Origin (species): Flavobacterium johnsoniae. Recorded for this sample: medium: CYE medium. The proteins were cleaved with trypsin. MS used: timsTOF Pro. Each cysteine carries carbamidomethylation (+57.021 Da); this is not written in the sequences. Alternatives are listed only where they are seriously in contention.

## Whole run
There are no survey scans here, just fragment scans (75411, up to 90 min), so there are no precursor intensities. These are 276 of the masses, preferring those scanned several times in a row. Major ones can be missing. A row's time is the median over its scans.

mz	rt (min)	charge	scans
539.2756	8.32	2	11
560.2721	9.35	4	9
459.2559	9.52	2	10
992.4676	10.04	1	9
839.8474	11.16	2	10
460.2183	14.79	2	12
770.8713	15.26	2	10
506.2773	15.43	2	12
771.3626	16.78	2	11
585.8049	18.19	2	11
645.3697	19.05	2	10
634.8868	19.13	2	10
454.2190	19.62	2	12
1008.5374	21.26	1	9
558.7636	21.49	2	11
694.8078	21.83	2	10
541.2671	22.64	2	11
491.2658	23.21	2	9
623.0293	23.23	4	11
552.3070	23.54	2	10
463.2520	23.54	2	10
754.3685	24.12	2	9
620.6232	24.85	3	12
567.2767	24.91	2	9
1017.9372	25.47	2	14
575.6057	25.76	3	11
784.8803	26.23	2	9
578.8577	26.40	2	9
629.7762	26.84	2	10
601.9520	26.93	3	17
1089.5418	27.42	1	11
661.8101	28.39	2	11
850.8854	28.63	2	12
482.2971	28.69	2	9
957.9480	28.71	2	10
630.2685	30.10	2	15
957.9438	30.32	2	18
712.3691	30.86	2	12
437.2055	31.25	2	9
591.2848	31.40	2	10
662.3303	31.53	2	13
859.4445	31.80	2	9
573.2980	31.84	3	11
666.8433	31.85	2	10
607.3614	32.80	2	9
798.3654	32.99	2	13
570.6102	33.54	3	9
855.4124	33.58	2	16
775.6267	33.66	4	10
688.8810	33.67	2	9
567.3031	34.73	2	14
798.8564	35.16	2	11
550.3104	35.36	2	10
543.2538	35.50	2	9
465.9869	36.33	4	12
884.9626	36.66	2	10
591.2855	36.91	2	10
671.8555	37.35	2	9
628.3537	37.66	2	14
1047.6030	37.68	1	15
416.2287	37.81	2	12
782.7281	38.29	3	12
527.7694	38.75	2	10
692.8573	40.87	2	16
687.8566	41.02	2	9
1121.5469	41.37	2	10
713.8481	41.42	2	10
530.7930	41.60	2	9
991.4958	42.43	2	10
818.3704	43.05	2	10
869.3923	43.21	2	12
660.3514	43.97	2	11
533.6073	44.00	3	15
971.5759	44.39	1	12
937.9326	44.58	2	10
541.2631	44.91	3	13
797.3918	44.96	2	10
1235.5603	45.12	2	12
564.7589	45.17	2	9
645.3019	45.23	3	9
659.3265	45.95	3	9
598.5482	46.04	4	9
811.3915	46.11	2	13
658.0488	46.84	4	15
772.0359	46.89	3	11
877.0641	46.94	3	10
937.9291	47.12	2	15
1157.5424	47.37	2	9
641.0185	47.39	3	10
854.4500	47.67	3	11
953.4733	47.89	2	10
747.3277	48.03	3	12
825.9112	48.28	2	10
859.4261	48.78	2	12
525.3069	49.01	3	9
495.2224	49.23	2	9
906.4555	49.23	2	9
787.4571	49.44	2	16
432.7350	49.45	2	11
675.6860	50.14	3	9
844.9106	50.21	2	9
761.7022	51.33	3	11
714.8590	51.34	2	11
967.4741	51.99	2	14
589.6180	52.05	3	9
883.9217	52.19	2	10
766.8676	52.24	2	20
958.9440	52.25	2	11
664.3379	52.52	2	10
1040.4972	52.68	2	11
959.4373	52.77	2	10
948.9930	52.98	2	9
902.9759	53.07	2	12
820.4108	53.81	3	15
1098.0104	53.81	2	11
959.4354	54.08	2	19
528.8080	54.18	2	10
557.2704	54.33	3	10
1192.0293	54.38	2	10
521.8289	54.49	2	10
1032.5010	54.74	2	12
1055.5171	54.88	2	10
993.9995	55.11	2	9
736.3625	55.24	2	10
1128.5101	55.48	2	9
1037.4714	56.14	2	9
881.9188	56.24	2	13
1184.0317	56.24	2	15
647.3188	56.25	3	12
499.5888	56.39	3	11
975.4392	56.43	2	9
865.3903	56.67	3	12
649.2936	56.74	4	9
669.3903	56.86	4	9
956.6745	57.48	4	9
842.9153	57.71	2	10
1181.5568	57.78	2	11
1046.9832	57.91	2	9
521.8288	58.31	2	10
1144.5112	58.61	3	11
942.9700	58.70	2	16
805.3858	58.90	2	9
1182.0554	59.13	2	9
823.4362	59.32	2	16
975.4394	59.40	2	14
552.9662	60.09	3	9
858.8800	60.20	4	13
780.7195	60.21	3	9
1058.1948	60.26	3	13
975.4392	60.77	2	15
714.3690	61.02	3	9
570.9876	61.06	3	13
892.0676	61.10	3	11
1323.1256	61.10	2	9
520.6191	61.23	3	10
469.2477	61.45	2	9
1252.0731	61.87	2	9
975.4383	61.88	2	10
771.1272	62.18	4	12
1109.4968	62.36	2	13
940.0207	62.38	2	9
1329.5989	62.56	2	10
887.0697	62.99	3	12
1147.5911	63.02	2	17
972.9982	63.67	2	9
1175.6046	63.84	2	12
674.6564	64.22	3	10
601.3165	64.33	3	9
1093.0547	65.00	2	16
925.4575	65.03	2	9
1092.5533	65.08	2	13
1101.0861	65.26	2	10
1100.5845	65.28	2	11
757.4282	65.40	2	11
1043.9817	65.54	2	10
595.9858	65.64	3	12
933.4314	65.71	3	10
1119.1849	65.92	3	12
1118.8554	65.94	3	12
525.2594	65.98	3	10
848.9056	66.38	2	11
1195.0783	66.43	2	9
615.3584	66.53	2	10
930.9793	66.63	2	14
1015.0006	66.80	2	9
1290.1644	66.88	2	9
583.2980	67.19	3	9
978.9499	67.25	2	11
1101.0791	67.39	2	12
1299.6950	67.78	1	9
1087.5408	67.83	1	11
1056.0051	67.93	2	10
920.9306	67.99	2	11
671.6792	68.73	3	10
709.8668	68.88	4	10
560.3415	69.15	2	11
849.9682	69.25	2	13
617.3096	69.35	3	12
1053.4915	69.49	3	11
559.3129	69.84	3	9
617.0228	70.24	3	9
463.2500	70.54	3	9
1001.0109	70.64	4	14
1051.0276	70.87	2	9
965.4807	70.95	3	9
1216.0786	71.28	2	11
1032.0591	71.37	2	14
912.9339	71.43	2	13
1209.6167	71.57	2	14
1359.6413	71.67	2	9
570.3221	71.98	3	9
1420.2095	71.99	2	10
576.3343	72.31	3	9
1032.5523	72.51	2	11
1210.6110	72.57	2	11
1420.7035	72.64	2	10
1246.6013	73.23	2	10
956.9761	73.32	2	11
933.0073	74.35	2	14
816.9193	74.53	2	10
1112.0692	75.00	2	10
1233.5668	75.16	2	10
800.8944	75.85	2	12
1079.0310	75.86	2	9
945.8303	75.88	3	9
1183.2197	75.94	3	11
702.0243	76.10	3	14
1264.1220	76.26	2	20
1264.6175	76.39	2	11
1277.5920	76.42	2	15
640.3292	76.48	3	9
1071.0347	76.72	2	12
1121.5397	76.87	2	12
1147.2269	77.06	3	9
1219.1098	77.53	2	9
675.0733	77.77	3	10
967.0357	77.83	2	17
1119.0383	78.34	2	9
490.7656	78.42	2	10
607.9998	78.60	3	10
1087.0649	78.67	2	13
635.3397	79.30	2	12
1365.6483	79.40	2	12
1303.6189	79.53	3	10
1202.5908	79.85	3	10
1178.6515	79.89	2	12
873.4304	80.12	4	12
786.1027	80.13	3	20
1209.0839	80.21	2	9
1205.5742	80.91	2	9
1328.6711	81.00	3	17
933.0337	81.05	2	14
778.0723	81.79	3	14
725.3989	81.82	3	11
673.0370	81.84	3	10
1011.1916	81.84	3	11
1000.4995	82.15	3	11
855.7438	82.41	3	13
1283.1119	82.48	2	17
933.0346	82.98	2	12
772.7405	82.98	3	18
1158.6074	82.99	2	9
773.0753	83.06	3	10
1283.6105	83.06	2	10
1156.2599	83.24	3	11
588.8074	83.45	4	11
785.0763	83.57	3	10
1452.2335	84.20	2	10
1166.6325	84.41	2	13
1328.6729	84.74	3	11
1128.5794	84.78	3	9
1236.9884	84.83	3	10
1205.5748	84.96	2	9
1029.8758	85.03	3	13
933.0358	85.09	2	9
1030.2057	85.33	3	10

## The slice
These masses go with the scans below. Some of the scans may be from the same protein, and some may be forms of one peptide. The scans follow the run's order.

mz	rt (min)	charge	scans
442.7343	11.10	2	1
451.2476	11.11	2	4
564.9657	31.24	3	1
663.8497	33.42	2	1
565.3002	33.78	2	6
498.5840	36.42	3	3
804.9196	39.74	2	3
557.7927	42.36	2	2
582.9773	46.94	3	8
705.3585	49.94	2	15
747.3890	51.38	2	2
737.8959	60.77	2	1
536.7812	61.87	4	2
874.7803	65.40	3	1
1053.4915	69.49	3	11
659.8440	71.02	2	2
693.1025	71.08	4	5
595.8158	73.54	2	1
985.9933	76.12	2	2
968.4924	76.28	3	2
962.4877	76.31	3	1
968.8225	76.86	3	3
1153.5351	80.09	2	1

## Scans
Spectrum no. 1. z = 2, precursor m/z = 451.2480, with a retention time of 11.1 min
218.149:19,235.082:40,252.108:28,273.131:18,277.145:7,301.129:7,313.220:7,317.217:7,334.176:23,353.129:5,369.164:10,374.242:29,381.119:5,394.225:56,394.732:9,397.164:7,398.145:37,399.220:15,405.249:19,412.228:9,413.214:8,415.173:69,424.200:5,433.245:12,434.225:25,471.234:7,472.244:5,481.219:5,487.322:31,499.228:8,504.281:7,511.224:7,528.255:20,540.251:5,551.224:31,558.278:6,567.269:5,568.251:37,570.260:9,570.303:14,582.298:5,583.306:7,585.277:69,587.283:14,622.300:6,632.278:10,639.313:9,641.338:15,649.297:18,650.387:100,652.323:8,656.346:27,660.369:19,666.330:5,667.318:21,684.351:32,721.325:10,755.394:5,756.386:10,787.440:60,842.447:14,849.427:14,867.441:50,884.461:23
Candidates: {"NHYIGVAK": "99%"}
Protein: RagB/SusD domain protein (Fjoh_4815, A5FAF6)
Peak labels:
218.149,y2
317.217,y3
374.242,y4
487.322,y5
650.387,y6
787.440,y7
394.225,y7++
252.108,b2
415.173,b3
528.255,b4
585.277,b5
684.351,b6
755.394,b7
235.082,b2-NH3
397.164,b3-H2O
398.145,b3-NH3
511.224,b4-NH3
567.269,b5-H2O
568.251,b5-NH3
666.330,b6-H2O
667.318,b6-NH3
656.346,a6
273.131,int HY-CO
301.129,int HY
334.176,int YIG
433.245,int YIGV
471.234,int HYIG

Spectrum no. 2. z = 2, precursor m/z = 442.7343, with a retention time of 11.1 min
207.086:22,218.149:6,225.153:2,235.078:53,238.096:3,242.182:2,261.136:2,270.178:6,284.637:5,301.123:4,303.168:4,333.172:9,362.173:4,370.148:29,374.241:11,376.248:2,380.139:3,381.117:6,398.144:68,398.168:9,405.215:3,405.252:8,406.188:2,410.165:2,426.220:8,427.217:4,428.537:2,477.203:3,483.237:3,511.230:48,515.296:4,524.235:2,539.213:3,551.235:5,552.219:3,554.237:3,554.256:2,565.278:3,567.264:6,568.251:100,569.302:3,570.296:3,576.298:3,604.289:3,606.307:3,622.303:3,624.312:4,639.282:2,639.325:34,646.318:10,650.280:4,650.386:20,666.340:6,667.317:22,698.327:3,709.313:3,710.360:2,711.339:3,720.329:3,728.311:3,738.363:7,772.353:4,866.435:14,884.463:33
Relative to scan 1, the neutral mass is about 17.03 Da lighter. The peaks in common include scan 1's y2, y4 and y6. Shifted by that mass: scan 1's b2 to 235.078, b3 to 398.144, b4 to 511.230, b5 to 568.251, b6 to 667.317.
Candidates: {"N[-17.0265]HYIGVAK": "60%"}
Protein: RagB/SusD domain protein (Fjoh_4815, A5FAF6), if the peptide is right
Peak labels:
218.149,y2
374.241,y4
650.386,y6
235.078,b2
398.144,b3
511.230,b4
568.251,b5
667.317,b6
738.363,b7
380.139,b3-H2O
381.117,b3-NH3
551.235,b5-NH3
207.086,a2
370.148,a3
483.237,a4
639.325,a6
710.360,a7
884.463,precursor
270.178,int IGV

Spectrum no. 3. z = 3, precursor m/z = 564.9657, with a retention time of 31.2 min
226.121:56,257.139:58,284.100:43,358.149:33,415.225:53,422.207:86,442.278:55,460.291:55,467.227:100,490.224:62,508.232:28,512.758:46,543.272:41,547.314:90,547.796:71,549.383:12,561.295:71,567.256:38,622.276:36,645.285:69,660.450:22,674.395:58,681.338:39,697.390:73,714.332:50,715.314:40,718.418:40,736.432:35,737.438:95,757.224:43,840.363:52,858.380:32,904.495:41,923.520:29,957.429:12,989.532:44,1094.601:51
Candidates: {"YHLGQDGSVYLNKAK": "90%"}
Protein: RagB/SusD domain protein (Fjoh_4815, A5FAF6)
Peak labels:
460.291,y4
736.432,y6
1094.601,y10
547.796,y10++
714.332,b6
858.380,b8
957.429,b9
442.278,y4-H2O
840.363,b8-H2O

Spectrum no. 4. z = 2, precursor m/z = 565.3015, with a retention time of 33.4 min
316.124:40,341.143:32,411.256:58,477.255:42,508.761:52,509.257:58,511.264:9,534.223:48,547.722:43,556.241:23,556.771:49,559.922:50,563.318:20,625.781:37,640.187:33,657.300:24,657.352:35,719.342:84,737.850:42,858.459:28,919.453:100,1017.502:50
Candidates: {"IPTVPM[+15.9949]AQEK": "90%"}
Protein: RagB/SusD domain protein (Fjoh_4815, A5FAF6)
Peak labels:
719.342,y6
919.453,y8
508.761,y9++
411.256,b4

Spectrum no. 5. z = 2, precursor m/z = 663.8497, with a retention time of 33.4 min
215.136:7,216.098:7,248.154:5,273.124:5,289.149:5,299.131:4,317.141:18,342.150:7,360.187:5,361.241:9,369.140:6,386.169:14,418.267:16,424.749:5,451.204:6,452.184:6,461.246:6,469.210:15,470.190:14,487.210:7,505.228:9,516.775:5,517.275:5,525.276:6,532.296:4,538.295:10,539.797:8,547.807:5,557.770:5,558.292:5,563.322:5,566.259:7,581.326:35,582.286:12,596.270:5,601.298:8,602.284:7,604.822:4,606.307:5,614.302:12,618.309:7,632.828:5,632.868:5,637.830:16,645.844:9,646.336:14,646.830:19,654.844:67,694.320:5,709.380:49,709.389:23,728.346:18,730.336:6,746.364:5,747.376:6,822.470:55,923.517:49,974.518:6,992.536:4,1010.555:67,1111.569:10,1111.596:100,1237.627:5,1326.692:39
Candidates: {"TNTSTIQYGLTK": "99%"}
Protein: RagB/SusD domain protein (Fjoh_4815, A5FAF6)
Peak labels:
361.241,y3
418.267,y4
581.326,y5
709.389,y6
822.470,y7
923.517,y8
1010.555,y9
1111.596,y10
216.098,b2
317.141,b3
505.228,b5
618.309,b6
746.364,b7
563.322,y5-H2O
992.536,y9-H2O
604.822,y11-NH3++
299.131,b3-H2O
386.169,b4-H2O
487.210,b5-H2O
728.346,b7-H2O
289.149,a3
654.844,precursor-H2O++
1326.692,precursor

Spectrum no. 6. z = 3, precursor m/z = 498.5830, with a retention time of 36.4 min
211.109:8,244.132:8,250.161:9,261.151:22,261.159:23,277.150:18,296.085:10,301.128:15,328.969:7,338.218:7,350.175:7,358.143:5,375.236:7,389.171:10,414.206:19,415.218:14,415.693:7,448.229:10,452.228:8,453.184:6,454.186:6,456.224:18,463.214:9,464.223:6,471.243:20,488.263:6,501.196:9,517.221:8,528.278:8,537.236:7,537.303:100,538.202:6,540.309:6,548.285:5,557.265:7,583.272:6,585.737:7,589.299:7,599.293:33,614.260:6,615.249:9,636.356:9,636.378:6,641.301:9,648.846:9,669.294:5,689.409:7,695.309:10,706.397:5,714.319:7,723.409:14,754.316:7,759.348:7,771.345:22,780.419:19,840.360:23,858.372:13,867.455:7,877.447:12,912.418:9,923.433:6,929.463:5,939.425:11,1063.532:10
Relative to scan 3, the neutral mass is about 199.15 Da lighter. Shared peaks include scan 3's b6 and b8. Moved by the same mass, divided by the ion's charge: that scan's y10++ to 448.229 (y8++ here).
Candidates: {"YHLGQDGSVYLNK": "99%"}
Protein: RagB/SusD domain protein (Fjoh_4815, A5FAF6)
Peak labels:
261.159,y2
537.303,y4
636.378,y5
723.409,y6
780.419,y7
448.229,y8++
301.128,b2
414.206,b3
471.243,b4
599.293,b5
714.319,b6
771.345,b7
858.372,b8
244.132,y2-NH3
877.447,y8-H2O
754.316,b7-NH3
840.360,b8-H2O
939.425,b9-H2O

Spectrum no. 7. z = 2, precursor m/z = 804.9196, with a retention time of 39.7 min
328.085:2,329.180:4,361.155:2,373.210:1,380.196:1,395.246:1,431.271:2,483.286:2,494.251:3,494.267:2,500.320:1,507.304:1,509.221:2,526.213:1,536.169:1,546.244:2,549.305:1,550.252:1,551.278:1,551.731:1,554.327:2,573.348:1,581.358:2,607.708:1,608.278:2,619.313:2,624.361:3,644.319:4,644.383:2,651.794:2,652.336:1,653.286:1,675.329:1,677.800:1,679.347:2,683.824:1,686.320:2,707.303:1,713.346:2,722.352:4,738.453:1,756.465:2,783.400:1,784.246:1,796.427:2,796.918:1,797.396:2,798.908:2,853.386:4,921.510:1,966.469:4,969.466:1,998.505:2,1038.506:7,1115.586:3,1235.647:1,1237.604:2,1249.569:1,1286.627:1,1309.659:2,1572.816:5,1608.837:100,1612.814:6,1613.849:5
Candidates: {"AKTASLAIMNNPSYK": "90%"}
Protein: RagB/SusD domain protein (Fjoh_4815, A5FAF6)
Peak labels:
494.267,y4
722.352,y6
853.386,y7
966.469,y8
1237.604,y11
619.313,y11++
756.465,b8
1115.586,b11
554.327,b6-H2O
738.453,b8-H2O
1608.837,precursor

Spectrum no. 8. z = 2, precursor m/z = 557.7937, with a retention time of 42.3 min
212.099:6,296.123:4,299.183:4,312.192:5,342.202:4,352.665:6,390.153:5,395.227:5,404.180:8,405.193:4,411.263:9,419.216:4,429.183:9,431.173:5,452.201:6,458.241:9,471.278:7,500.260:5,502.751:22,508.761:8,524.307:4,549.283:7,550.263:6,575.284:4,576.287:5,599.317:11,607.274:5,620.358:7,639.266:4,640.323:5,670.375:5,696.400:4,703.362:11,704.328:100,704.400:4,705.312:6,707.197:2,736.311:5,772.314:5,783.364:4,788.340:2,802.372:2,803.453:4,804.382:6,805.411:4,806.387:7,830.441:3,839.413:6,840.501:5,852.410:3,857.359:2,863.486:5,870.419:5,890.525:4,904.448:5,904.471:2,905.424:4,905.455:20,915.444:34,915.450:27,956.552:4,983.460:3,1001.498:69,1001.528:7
Compared with scan 4, this peptide measures about 15.02 Da lighter. Recurring here: that scan's b4. Moved by the same mass: scan 4's y6 to 704.328, y8 to 904.448.
Candidates: {"IPTVPMAQ[+0.9840]EK": "75%"}
Protein: RagB/SusD domain protein (Fjoh_4815, A5FAF6), if the peptide is right
Peak labels:
405.193,y3
607.274,y5
704.328,y6
352.665,y6++
904.448,y8
1001.498,y9
312.192,b3
411.263,b4
549.283,precursor-NH3++
395.227,int PTVP
429.183,int PMAQ[+0.9840]

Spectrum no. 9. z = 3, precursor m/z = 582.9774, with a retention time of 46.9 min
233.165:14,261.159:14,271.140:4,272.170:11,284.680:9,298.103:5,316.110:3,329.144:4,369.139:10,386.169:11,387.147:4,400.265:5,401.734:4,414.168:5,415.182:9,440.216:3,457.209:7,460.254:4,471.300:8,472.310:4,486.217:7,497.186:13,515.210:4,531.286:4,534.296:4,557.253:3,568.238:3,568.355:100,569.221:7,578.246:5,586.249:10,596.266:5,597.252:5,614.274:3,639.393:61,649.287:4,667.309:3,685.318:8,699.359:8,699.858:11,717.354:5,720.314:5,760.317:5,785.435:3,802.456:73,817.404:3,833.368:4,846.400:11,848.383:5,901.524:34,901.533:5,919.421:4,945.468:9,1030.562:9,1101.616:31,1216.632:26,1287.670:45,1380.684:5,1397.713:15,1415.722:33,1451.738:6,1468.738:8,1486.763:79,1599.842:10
Candidates: {"FLAQADAEVYAPAKPR": "99%"}
Protein: RagB/SusD domain protein (Fjoh_4815, A5FAF6)
Peak labels:
272.170,y2
400.265,y3
471.300,y4
568.355,y5
284.680,y5++
639.393,y6
802.456,y7
401.734,y7++
901.524,y8
1030.562,y9
1101.616,y10
1216.632,y11
1287.670,y12
1415.722,y13
1486.763,y14
1599.842,y15
261.159,b2
460.254,b4
531.286,b5
717.354,b7
846.400,b8
945.468,b9
785.435,y7-NH3
1397.713,y13-H2O
699.858,y13-NH3++
1468.738,y14-H2O
233.165,a2
271.140,int AQA
386.169,int AQAD
387.147,int ADAE
415.182,int DAEV

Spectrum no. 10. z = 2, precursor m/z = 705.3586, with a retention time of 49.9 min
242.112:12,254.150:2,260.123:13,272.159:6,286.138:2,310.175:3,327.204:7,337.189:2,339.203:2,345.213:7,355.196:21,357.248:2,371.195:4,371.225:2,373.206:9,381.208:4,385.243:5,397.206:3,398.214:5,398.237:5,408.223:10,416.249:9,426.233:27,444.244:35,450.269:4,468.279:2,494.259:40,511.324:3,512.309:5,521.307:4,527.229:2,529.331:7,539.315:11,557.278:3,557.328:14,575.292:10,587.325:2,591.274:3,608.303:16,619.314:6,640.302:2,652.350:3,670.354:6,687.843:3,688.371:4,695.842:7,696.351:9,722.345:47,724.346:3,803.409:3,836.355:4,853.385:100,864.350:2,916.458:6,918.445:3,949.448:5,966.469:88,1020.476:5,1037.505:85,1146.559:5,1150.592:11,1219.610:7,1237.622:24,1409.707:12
Compared with scan 7, this peptide measures about 199.12 Da lighter. The peaks in common include scan 7's y4, y6, y7, y8, y11 and y11++. Shifted by that mass: that scan's b11 to 916.458 (b9 here).
Candidates: {"TASLAIMNNPSYK": "99%"}
Protein: RagB/SusD domain protein (Fjoh_4815, A5FAF6)
Peak labels:
310.175,y2
397.206,y3
494.259,y4
608.303,y5
722.345,y6
853.385,y7
966.469,y8
1037.505,y9
1150.592,y10
1237.622,y11
619.314,y11++
260.123,b3
373.206,b4
444.244,b5
557.328,b6
688.371,b7
916.458,b9
591.274,y5-NH3
836.355,y7-NH3
949.448,y8-NH3
1020.476,y9-NH3
1219.610,y11-H2O
242.112,b3-H2O
355.196,b4-H2O
426.233,b5-H2O
539.315,b6-H2O
670.354,b7-H2O
345.213,a4
416.249,a5
529.331,a6
696.351,precursor-H2O++
1409.707,precursor
254.150,int ASL-H2O
272.159,int ASL
385.243,int SLAI

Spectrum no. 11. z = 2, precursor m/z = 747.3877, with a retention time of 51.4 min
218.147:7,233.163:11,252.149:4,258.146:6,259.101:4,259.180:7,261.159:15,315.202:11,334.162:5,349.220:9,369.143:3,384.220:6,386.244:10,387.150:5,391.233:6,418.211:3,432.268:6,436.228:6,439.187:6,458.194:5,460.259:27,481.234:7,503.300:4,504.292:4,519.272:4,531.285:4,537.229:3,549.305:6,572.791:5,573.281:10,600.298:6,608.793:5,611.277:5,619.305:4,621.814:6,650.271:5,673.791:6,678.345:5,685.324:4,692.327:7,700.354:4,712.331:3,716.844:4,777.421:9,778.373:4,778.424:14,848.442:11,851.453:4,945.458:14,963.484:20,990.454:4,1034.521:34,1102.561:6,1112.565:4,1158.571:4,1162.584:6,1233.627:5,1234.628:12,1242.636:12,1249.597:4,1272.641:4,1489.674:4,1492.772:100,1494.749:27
Compared with scan 9, the neutral mass is about 253.15 Da lighter. Recurring here: scan 9's b2, b4, b5 and b9. Shifted by that mass: scan 9's y4 to 218.147 (y2 here), y5 to 315.202 (y3 here), y6 to 386.244 (y4 here), y7 to 549.305 (y5 here), y9 to 777.421 (y7 here).
Candidates: {"FLAQADAEVYAPAK": "99%"}
Protein: RagB/SusD domain protein (Fjoh_4815, A5FAF6)
Peak labels:
218.147,y2
315.202,y3
386.244,y4
549.305,y5
777.421,y7
848.442,y8
963.484,y9
1034.521,y10
1162.584,y11
1233.627,y12
261.159,b2
460.259,b4
531.285,b5
945.458,b9
572.791,y11-H2O++
573.281,y11-NH3++
608.793,y12-NH3++
233.163,a2
503.300,a5
387.150,int ADAE

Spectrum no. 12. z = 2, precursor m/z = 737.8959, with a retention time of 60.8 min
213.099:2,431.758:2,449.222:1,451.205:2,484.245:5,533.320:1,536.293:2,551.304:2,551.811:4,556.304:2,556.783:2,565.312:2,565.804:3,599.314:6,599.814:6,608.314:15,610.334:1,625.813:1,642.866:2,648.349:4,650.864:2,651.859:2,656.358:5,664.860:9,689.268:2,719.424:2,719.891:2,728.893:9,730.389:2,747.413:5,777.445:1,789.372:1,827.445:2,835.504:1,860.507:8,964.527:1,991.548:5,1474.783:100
Candidates: {"RYLTNVLMHSLQ": "50%", "RYLTNVIMHSLQ": "50%"}
Protein: RagB/SusD domain protein (Fjoh_4815, A5FAF6)
Peak labels, taking the likeliest candidate:
484.245,y4
827.445,y7
648.349,b5
747.413,b6
860.507,b7
991.548,b8
608.314,b10++
664.860,b11++
730.389,b6-NH3
599.314,b10-H2O++
599.814,b10-NH3++
656.358,b11-NH3++
719.424,a6
728.893,precursor-H2O++
1474.783,precursor

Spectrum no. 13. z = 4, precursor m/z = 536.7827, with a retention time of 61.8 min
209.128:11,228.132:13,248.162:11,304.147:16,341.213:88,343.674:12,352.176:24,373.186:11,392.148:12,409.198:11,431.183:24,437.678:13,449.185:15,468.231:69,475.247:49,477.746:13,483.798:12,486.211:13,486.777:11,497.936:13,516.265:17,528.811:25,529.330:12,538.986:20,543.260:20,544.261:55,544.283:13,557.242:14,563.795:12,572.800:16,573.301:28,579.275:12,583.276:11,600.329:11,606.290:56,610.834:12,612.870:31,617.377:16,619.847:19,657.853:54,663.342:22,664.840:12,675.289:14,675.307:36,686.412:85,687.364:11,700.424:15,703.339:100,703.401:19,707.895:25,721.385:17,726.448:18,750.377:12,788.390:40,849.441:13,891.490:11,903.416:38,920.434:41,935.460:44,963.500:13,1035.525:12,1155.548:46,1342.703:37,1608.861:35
Candidates: {"RCNLMLDKIPTVPMAQEK": "99%"}
Protein: RagB/SusD domain protein (Fjoh_4815, A5FAF6)
Peak labels:
475.247,y4
606.290,y5
703.339,y6
352.176,y6++
663.342,y17+++
431.183,b3
544.261,b4
675.307,b5
788.390,b6
903.416,b7
516.265,b8++
572.800,b9++
1342.703,b11
721.385,b12++
563.795,b9-H2O++
557.242,int PMAQE

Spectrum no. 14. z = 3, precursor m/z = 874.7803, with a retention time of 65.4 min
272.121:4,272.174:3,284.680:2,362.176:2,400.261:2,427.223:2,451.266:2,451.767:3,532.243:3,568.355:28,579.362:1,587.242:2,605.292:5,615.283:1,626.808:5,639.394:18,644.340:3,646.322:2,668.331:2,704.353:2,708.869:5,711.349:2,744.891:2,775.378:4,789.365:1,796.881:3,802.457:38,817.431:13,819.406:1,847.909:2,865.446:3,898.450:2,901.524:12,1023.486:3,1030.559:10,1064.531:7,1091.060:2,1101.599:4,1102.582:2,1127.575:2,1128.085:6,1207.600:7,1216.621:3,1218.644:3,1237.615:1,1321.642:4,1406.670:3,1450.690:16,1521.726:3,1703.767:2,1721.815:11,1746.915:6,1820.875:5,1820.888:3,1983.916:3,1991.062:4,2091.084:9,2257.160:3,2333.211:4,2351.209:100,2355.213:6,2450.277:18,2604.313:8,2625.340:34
Against scan 9, the neutral mass is about 875.41 Da heavier. The peaks in common include scan 9's y5, y5++, y6, y7, y8, y9, y10 and y11. Shifted by that mass: that scan's b5 to 1406.670 (b13 here), b8 to 1721.815 (b16 here), b9 to 1820.875 (b17 here).
Candidates: {"GDVPYTDKFLAQADAEVYAPAKPR": "99%"}
Protein: RagB/SusD domain protein (Fjoh_4815, A5FAF6)
Peak labels:
272.174,y2
400.261,y3
568.355,y5
284.680,y5++
639.394,y6
802.457,y7
901.524,y8
451.266,y8++
1030.559,y9
1101.599,y10
1216.621,y11
644.340,y12++
1746.915,y16
2091.084,y19
1127.575,y20++
2351.209,y21
2450.277,y22
817.431,y22+++
272.121,b3
532.243,b5
1023.486,b9
1207.600,b11
668.331,b12++
1406.670,b13
1521.726,b14
796.881,b15++
1721.815,b16
1820.875,b17
1983.916,b18
865.446,y16-NH3++
2333.211,y21-H2O
615.283,b6-H2O
1703.767,b16-H2O
605.292,int PYTDK

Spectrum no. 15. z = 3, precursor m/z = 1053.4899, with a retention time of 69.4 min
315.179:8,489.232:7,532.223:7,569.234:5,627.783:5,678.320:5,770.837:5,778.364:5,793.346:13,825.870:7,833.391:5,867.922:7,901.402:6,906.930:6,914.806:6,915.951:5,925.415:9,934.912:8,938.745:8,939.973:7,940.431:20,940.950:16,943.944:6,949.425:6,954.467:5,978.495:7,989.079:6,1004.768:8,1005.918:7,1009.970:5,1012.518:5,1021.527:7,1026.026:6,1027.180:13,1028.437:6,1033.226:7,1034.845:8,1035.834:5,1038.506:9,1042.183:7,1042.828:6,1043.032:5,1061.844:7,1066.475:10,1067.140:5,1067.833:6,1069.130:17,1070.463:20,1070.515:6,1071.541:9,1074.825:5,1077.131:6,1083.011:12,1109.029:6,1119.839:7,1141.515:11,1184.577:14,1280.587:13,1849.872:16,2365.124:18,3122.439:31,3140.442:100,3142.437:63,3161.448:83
Candidates: {"WAADSYVTTN[+0.9840]GLPIQQTGNSQFTGDDTAAK": "30%", "WAADSYVTTNGLPIQ[+0.9840]QTGNSQFTGDDTAAK": "15%", "WAADSYVTTNGLPIQQ[+0.9840]TGNSQFTGDDTAAK": "5%", "WAADSYVTTNGLPIQQTGN[+0.9840]SQFTGDDTAAK": "5%"}
Protein: RagB/SusD domain protein (Fjoh_4815, A5FAF6), if the peptide is right
Peak labels, taking the likeliest candidate:
778.364,y8
925.415,y9
627.783,y12++
770.837,y15++
793.346,b7
1280.587,b12
825.870,y16-H2O++

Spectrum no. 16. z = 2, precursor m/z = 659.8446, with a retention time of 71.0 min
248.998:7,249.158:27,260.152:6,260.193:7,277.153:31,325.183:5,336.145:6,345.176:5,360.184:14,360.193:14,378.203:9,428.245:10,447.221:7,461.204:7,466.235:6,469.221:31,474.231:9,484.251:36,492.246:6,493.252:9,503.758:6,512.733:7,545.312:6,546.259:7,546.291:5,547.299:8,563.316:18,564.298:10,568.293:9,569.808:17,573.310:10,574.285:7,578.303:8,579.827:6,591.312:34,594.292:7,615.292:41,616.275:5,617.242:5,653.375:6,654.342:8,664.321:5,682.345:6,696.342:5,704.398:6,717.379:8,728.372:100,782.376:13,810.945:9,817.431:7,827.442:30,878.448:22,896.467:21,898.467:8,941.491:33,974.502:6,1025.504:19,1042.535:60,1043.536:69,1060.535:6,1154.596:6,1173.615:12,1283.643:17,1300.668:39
Candidates: {"YLTNVLMHSLQ": "50%", "YLTNVIMHSLQ": "50%"}
Protein: RagB/SusD domain protein (Fjoh_4815, A5FAF6)
Peak labels, taking the likeliest candidate:
484.251,y4
615.292,y5
728.372,y6
827.442,y7
941.491,y8
1042.535,y9
277.153,b2
378.203,b3
492.246,b4
591.312,b5
704.398,b6
466.235,y4-H2O
1025.504,y9-NH3
569.808,y10-NH3++
360.193,b3-H2O
474.231,b4-H2O
573.310,b5-H2O
574.285,b5-NH3
817.431,b7-H2O
1154.596,b10-H2O
249.158,a2
563.316,a5
469.221,int LMHS
1043.536,y9 isotope

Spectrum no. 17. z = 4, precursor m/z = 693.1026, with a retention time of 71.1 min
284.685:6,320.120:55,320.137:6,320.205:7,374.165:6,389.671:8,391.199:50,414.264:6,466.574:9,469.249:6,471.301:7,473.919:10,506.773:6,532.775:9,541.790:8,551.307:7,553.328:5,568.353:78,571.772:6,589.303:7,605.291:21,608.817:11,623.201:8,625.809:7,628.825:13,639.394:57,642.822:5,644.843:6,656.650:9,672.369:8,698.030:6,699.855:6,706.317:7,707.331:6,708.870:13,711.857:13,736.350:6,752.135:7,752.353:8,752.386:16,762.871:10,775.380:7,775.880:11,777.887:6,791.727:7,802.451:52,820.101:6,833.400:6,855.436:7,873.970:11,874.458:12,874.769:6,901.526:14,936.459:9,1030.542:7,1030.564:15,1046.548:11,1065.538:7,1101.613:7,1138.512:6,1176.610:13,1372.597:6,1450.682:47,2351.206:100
Relative to scan 14, this peptide measures about 147.06 Da heavier. Shared peaks include that scan's y5, y5++, y6, y7, y8, y9, y10 and y21.
Candidates: {"FGDVPYTDKFLAQADAEVYAPAKPR": "99%"}
Protein: RagB/SusD domain protein (Fjoh_4815, A5FAF6)
Peak labels:
471.301,y4
568.353,y5
284.685,y5++
639.394,y6
320.205,y6++
802.451,y7
901.526,y8
1030.564,y9
1101.613,y10
551.307,y10++
608.817,y11++
873.970,y16++
2351.206,y21
874.769,y24+++
320.120,b3
833.400,b23+++
506.773,y9-H2O++
699.855,y13-NH3++
391.199,int DKF
605.291,int PYTDK

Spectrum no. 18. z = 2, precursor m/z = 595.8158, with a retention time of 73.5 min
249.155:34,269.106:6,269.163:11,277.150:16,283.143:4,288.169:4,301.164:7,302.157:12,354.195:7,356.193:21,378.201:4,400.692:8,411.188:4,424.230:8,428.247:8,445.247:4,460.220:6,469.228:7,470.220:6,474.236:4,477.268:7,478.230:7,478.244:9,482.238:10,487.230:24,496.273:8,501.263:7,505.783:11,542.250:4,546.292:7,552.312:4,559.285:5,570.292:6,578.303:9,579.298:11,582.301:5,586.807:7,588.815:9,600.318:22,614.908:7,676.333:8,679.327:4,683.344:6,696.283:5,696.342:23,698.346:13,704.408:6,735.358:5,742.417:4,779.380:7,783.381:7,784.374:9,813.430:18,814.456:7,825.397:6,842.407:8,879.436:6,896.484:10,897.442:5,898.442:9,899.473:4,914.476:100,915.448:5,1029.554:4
Candidates: {"YLTNVLMHSL": "50%", "YLTNVIMHSL": "50%"}
Protein: RagB/SusD domain protein (Fjoh_4815, A5FAF6)
Peak labels, taking the likeliest candidate:
356.193,y3
487.230,y4
600.318,y5
813.430,y7
914.476,y8
277.150,b2
378.201,b3
704.408,b6
469.228,y4-H2O
582.301,y5-H2O
897.442,y8-NH3
474.236,b4-H2O
478.244,b8-NH3++
586.807,precursor-H2O++
269.106,int MH
428.247,int LTNV

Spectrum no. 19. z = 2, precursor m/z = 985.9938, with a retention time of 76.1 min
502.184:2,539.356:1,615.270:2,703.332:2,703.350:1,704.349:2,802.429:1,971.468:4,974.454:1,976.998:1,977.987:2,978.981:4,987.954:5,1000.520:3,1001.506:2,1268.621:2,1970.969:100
Candidates: {"CN[-17.0265]LMLDKIPTVPMAQEK": "35%"}
Protein: RagB/SusD domain protein (Fjoh_4815, A5FAF6), if the peptide is right
Peak labels:
703.350,y6
802.429,y7
1000.520,y9
502.184,b4
615.270,b5
971.468,b8
976.998,precursor-H2O++

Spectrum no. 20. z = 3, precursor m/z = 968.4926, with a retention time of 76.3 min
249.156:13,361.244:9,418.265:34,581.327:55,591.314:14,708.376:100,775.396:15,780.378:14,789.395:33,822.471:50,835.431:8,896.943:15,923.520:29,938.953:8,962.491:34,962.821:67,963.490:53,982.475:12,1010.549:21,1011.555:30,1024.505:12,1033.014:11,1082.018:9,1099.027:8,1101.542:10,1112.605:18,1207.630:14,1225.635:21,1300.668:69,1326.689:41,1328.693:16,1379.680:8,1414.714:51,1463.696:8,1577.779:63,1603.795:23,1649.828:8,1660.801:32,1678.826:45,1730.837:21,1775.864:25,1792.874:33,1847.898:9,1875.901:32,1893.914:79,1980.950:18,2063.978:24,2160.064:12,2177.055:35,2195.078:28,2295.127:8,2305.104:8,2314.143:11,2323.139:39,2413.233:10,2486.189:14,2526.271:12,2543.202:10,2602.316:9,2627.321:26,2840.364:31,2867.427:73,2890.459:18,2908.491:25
Candidates: {"YLTNVLMHSLQNYTNTSTIQYGLTK": "50%", "YLTNVIMHSLQNYTNTSTIQYGLTK": "50%"}
Protein: RagB/SusD domain protein (Fjoh_4815, A5FAF6)
Peak labels, taking the likeliest candidate:
361.244,y3
418.265,y4
581.327,y5
822.471,y7
923.520,y8
1010.549,y9
1225.635,y11
1326.689,y12
1603.795,y14
2526.271,y22
2627.321,y23
591.314,b5
835.431,b7
1300.668,b11
1414.714,b12
1577.779,b13
789.395,b13++
1678.826,b14
1792.874,b15
896.943,b15++
1893.914,b16
1980.950,b17
2195.078,b19
2323.139,b20
2486.189,b21
2543.202,b22
1207.630,y11-H2O
2295.127,y20-H2O
780.378,b13-H2O++
1660.801,b14-H2O
1875.901,b16-H2O
938.953,b16-NH3++
982.475,b17-NH3++
2063.978,b18-H2O
2177.055,b19-H2O
2305.104,b20-H2O
249.156,a2
962.491,precursor-H2O+++
962.821,precursor-NH3+++

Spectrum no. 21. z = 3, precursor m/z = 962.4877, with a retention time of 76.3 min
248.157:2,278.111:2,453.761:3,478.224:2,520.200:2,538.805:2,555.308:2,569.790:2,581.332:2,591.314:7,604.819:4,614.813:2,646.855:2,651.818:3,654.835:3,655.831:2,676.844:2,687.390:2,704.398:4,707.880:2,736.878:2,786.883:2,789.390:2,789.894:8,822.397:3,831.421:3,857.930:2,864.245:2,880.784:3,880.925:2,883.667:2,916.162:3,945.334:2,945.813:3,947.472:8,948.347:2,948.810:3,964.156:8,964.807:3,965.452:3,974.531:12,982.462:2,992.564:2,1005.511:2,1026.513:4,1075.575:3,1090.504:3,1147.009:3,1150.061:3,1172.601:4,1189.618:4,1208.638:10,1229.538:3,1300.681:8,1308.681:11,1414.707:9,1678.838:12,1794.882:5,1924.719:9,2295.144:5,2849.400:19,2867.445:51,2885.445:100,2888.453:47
Candidates: {"YLTNVLMHSLQNYTNTST[-18.0106]IQYGLTK": "15%", "YLTNVLMHSLQNYTNTS[-18.0106]TIQYGLTK": "10%", "YLTNVIMHSLQNYTNTS[-18.0106]TIQYGLTK": "10%"}
Protein: RagB/SusD domain protein (Fjoh_4815, A5FAF6), if the peptide is right
Peak labels, taking the likeliest candidate:
248.157,y2
581.332,y5
1308.681,y12
654.835,y12++
2295.144,y20
591.314,b5
704.398,b6
1172.601,b10
1300.681,b11
1414.707,b12
789.390,b13++
1678.838,b14
947.472,b16++
974.531,y9-H2O
1075.575,y10-H2O
1189.618,y11-H2O
982.462,b17-NH3++
2885.445,precursor

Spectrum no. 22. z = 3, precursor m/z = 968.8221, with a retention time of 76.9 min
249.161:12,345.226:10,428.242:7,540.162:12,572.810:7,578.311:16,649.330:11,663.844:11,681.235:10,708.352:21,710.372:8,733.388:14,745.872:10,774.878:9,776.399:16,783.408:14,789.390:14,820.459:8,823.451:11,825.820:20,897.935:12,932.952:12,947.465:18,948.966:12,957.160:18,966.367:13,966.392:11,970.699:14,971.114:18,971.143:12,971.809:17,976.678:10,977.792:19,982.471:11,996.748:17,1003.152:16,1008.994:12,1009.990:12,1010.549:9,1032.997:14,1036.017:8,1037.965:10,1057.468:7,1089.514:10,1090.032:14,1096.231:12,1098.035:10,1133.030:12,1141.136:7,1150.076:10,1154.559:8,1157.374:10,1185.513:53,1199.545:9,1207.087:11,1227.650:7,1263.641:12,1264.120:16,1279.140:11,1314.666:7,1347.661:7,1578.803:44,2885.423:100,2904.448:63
Candidates: not identified

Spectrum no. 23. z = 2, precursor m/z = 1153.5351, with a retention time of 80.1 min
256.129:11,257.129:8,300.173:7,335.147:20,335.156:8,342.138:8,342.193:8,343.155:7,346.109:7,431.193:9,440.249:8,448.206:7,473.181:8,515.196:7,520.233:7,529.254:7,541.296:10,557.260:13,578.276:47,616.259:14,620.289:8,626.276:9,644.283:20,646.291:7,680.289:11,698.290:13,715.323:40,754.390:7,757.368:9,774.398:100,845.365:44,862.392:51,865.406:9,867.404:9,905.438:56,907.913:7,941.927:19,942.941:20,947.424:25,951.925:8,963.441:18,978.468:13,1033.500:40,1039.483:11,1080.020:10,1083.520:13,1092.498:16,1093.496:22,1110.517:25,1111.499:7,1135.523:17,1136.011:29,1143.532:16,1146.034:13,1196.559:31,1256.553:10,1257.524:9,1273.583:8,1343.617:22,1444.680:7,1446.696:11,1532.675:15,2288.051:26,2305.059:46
Candidates: {"VDDNLSAFTFYQMPVTAATTN": "99%"}
Protein: RagB/SusD domain protein (Fjoh_4815, A5FAF6)
Peak labels:
335.156,y3
578.276,y6
774.398,y8
905.438,y9
1033.500,y10
1196.559,y11
1343.617,y12
1444.680,y13
557.260,b5
644.283,b6
715.323,b7
862.392,b8
963.441,b9
1110.517,b10
1273.583,b11
1532.675,b13
757.368,y8-NH3
626.276,b6-H2O
698.290,b7-NH3
845.365,b8-NH3
1092.498,b10-H2O
1093.496,b10-NH3
1256.553,b11-NH3
440.249,int PVTAA
541.296,int PVTAAT

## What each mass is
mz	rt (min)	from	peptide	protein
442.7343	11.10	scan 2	N[-17.0265]HYIGVAK (uncertain)	RagB/SusD domain protein (A5FAF6), if the peptide is right
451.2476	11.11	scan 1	NHYIGVAK	RagB/SusD domain protein (A5FAF6)
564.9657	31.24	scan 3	YHLGQDGSVYLNKAK	RagB/SusD domain protein (A5FAF6)
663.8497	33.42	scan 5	TNTSTIQYGLTK	RagB/SusD domain protein (A5FAF6)
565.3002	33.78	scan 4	IPTVPM[+15.9949]AQEK	RagB/SusD domain protein (A5FAF6)
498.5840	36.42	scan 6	YHLGQDGSVYLNK	RagB/SusD domain protein (A5FAF6)
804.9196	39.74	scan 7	AKTASLAIMNNPSYK	RagB/SusD domain protein (A5FAF6)
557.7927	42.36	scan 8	IPTVPMAQ[+0.9840]EK (uncertain)	RagB/SusD domain protein (A5FAF6), if the peptide is right
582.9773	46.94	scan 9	FLAQADAEVYAPAKPR	RagB/SusD domain protein (A5FAF6)
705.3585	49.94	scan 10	TASLAIMNNPSYK	RagB/SusD domain protein (A5FAF6)
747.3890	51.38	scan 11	FLAQADAEVYAPAK	RagB/SusD domain protein (A5FAF6)
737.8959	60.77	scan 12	RYLTNVLMHSLQ (I or L uncertain)	RagB/SusD domain protein (A5FAF6)
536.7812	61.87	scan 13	RCNLMLDKIPTVPMAQEK	RagB/SusD domain protein (A5FAF6)
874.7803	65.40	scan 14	GDVPYTDKFLAQADAEVYAPAKPR	RagB/SusD domain protein (A5FAF6)
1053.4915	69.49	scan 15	WAADSYVTTN[+0.9840]GLPIQQTGNSQFTGDDTAAK (only a guess)	RagB/SusD domain protein (A5FAF6), if the peptide is right
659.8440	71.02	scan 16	YLTNVLMHSLQ (I or L uncertain)	RagB/SusD domain protein (A5FAF6)
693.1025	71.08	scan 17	FGDVPYTDKFLAQADAEVYAPAKPR	RagB/SusD domain protein (A5FAF6)
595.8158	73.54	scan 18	YLTNVLMHSL (I or L uncertain)	RagB/SusD domain protein (A5FAF6)
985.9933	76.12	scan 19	CN[-17.0265]LMLDKIPTVPMAQEK (only a guess)	RagB/SusD domain protein (A5FAF6), if the peptide is right
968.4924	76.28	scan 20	YLTNVLMHSLQNYTNTSTIQYGLTK (I or L uncertain)	RagB/SusD domain protein (A5FAF6)
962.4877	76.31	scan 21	YLTNVLMHSLQNYTNTST[-18.0106]IQYGLTK (only a guess)	RagB/SusD domain protein (A5FAF6), if the peptide is right
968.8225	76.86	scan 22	unknown	-
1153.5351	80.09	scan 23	VDDNLSAFTFYQMPVTAATTN	RagB/SusD domain protein (A5FAF6)

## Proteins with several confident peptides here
- Scans 1, 3, 4, 5, 6, 7, 9, 10, 11, 12, 13, 14, 16, 17, 18, 20 and 23: 17 peptides of RagB/SusD domain protein (Fjoh_4815, A5FAF6). These scans cover residues 84-104, 117-134, 136-143, 157-181, 231-258 and 283-308 of its 577 residues. Scans 2, 8, 15, 19 and 21 may belong here too.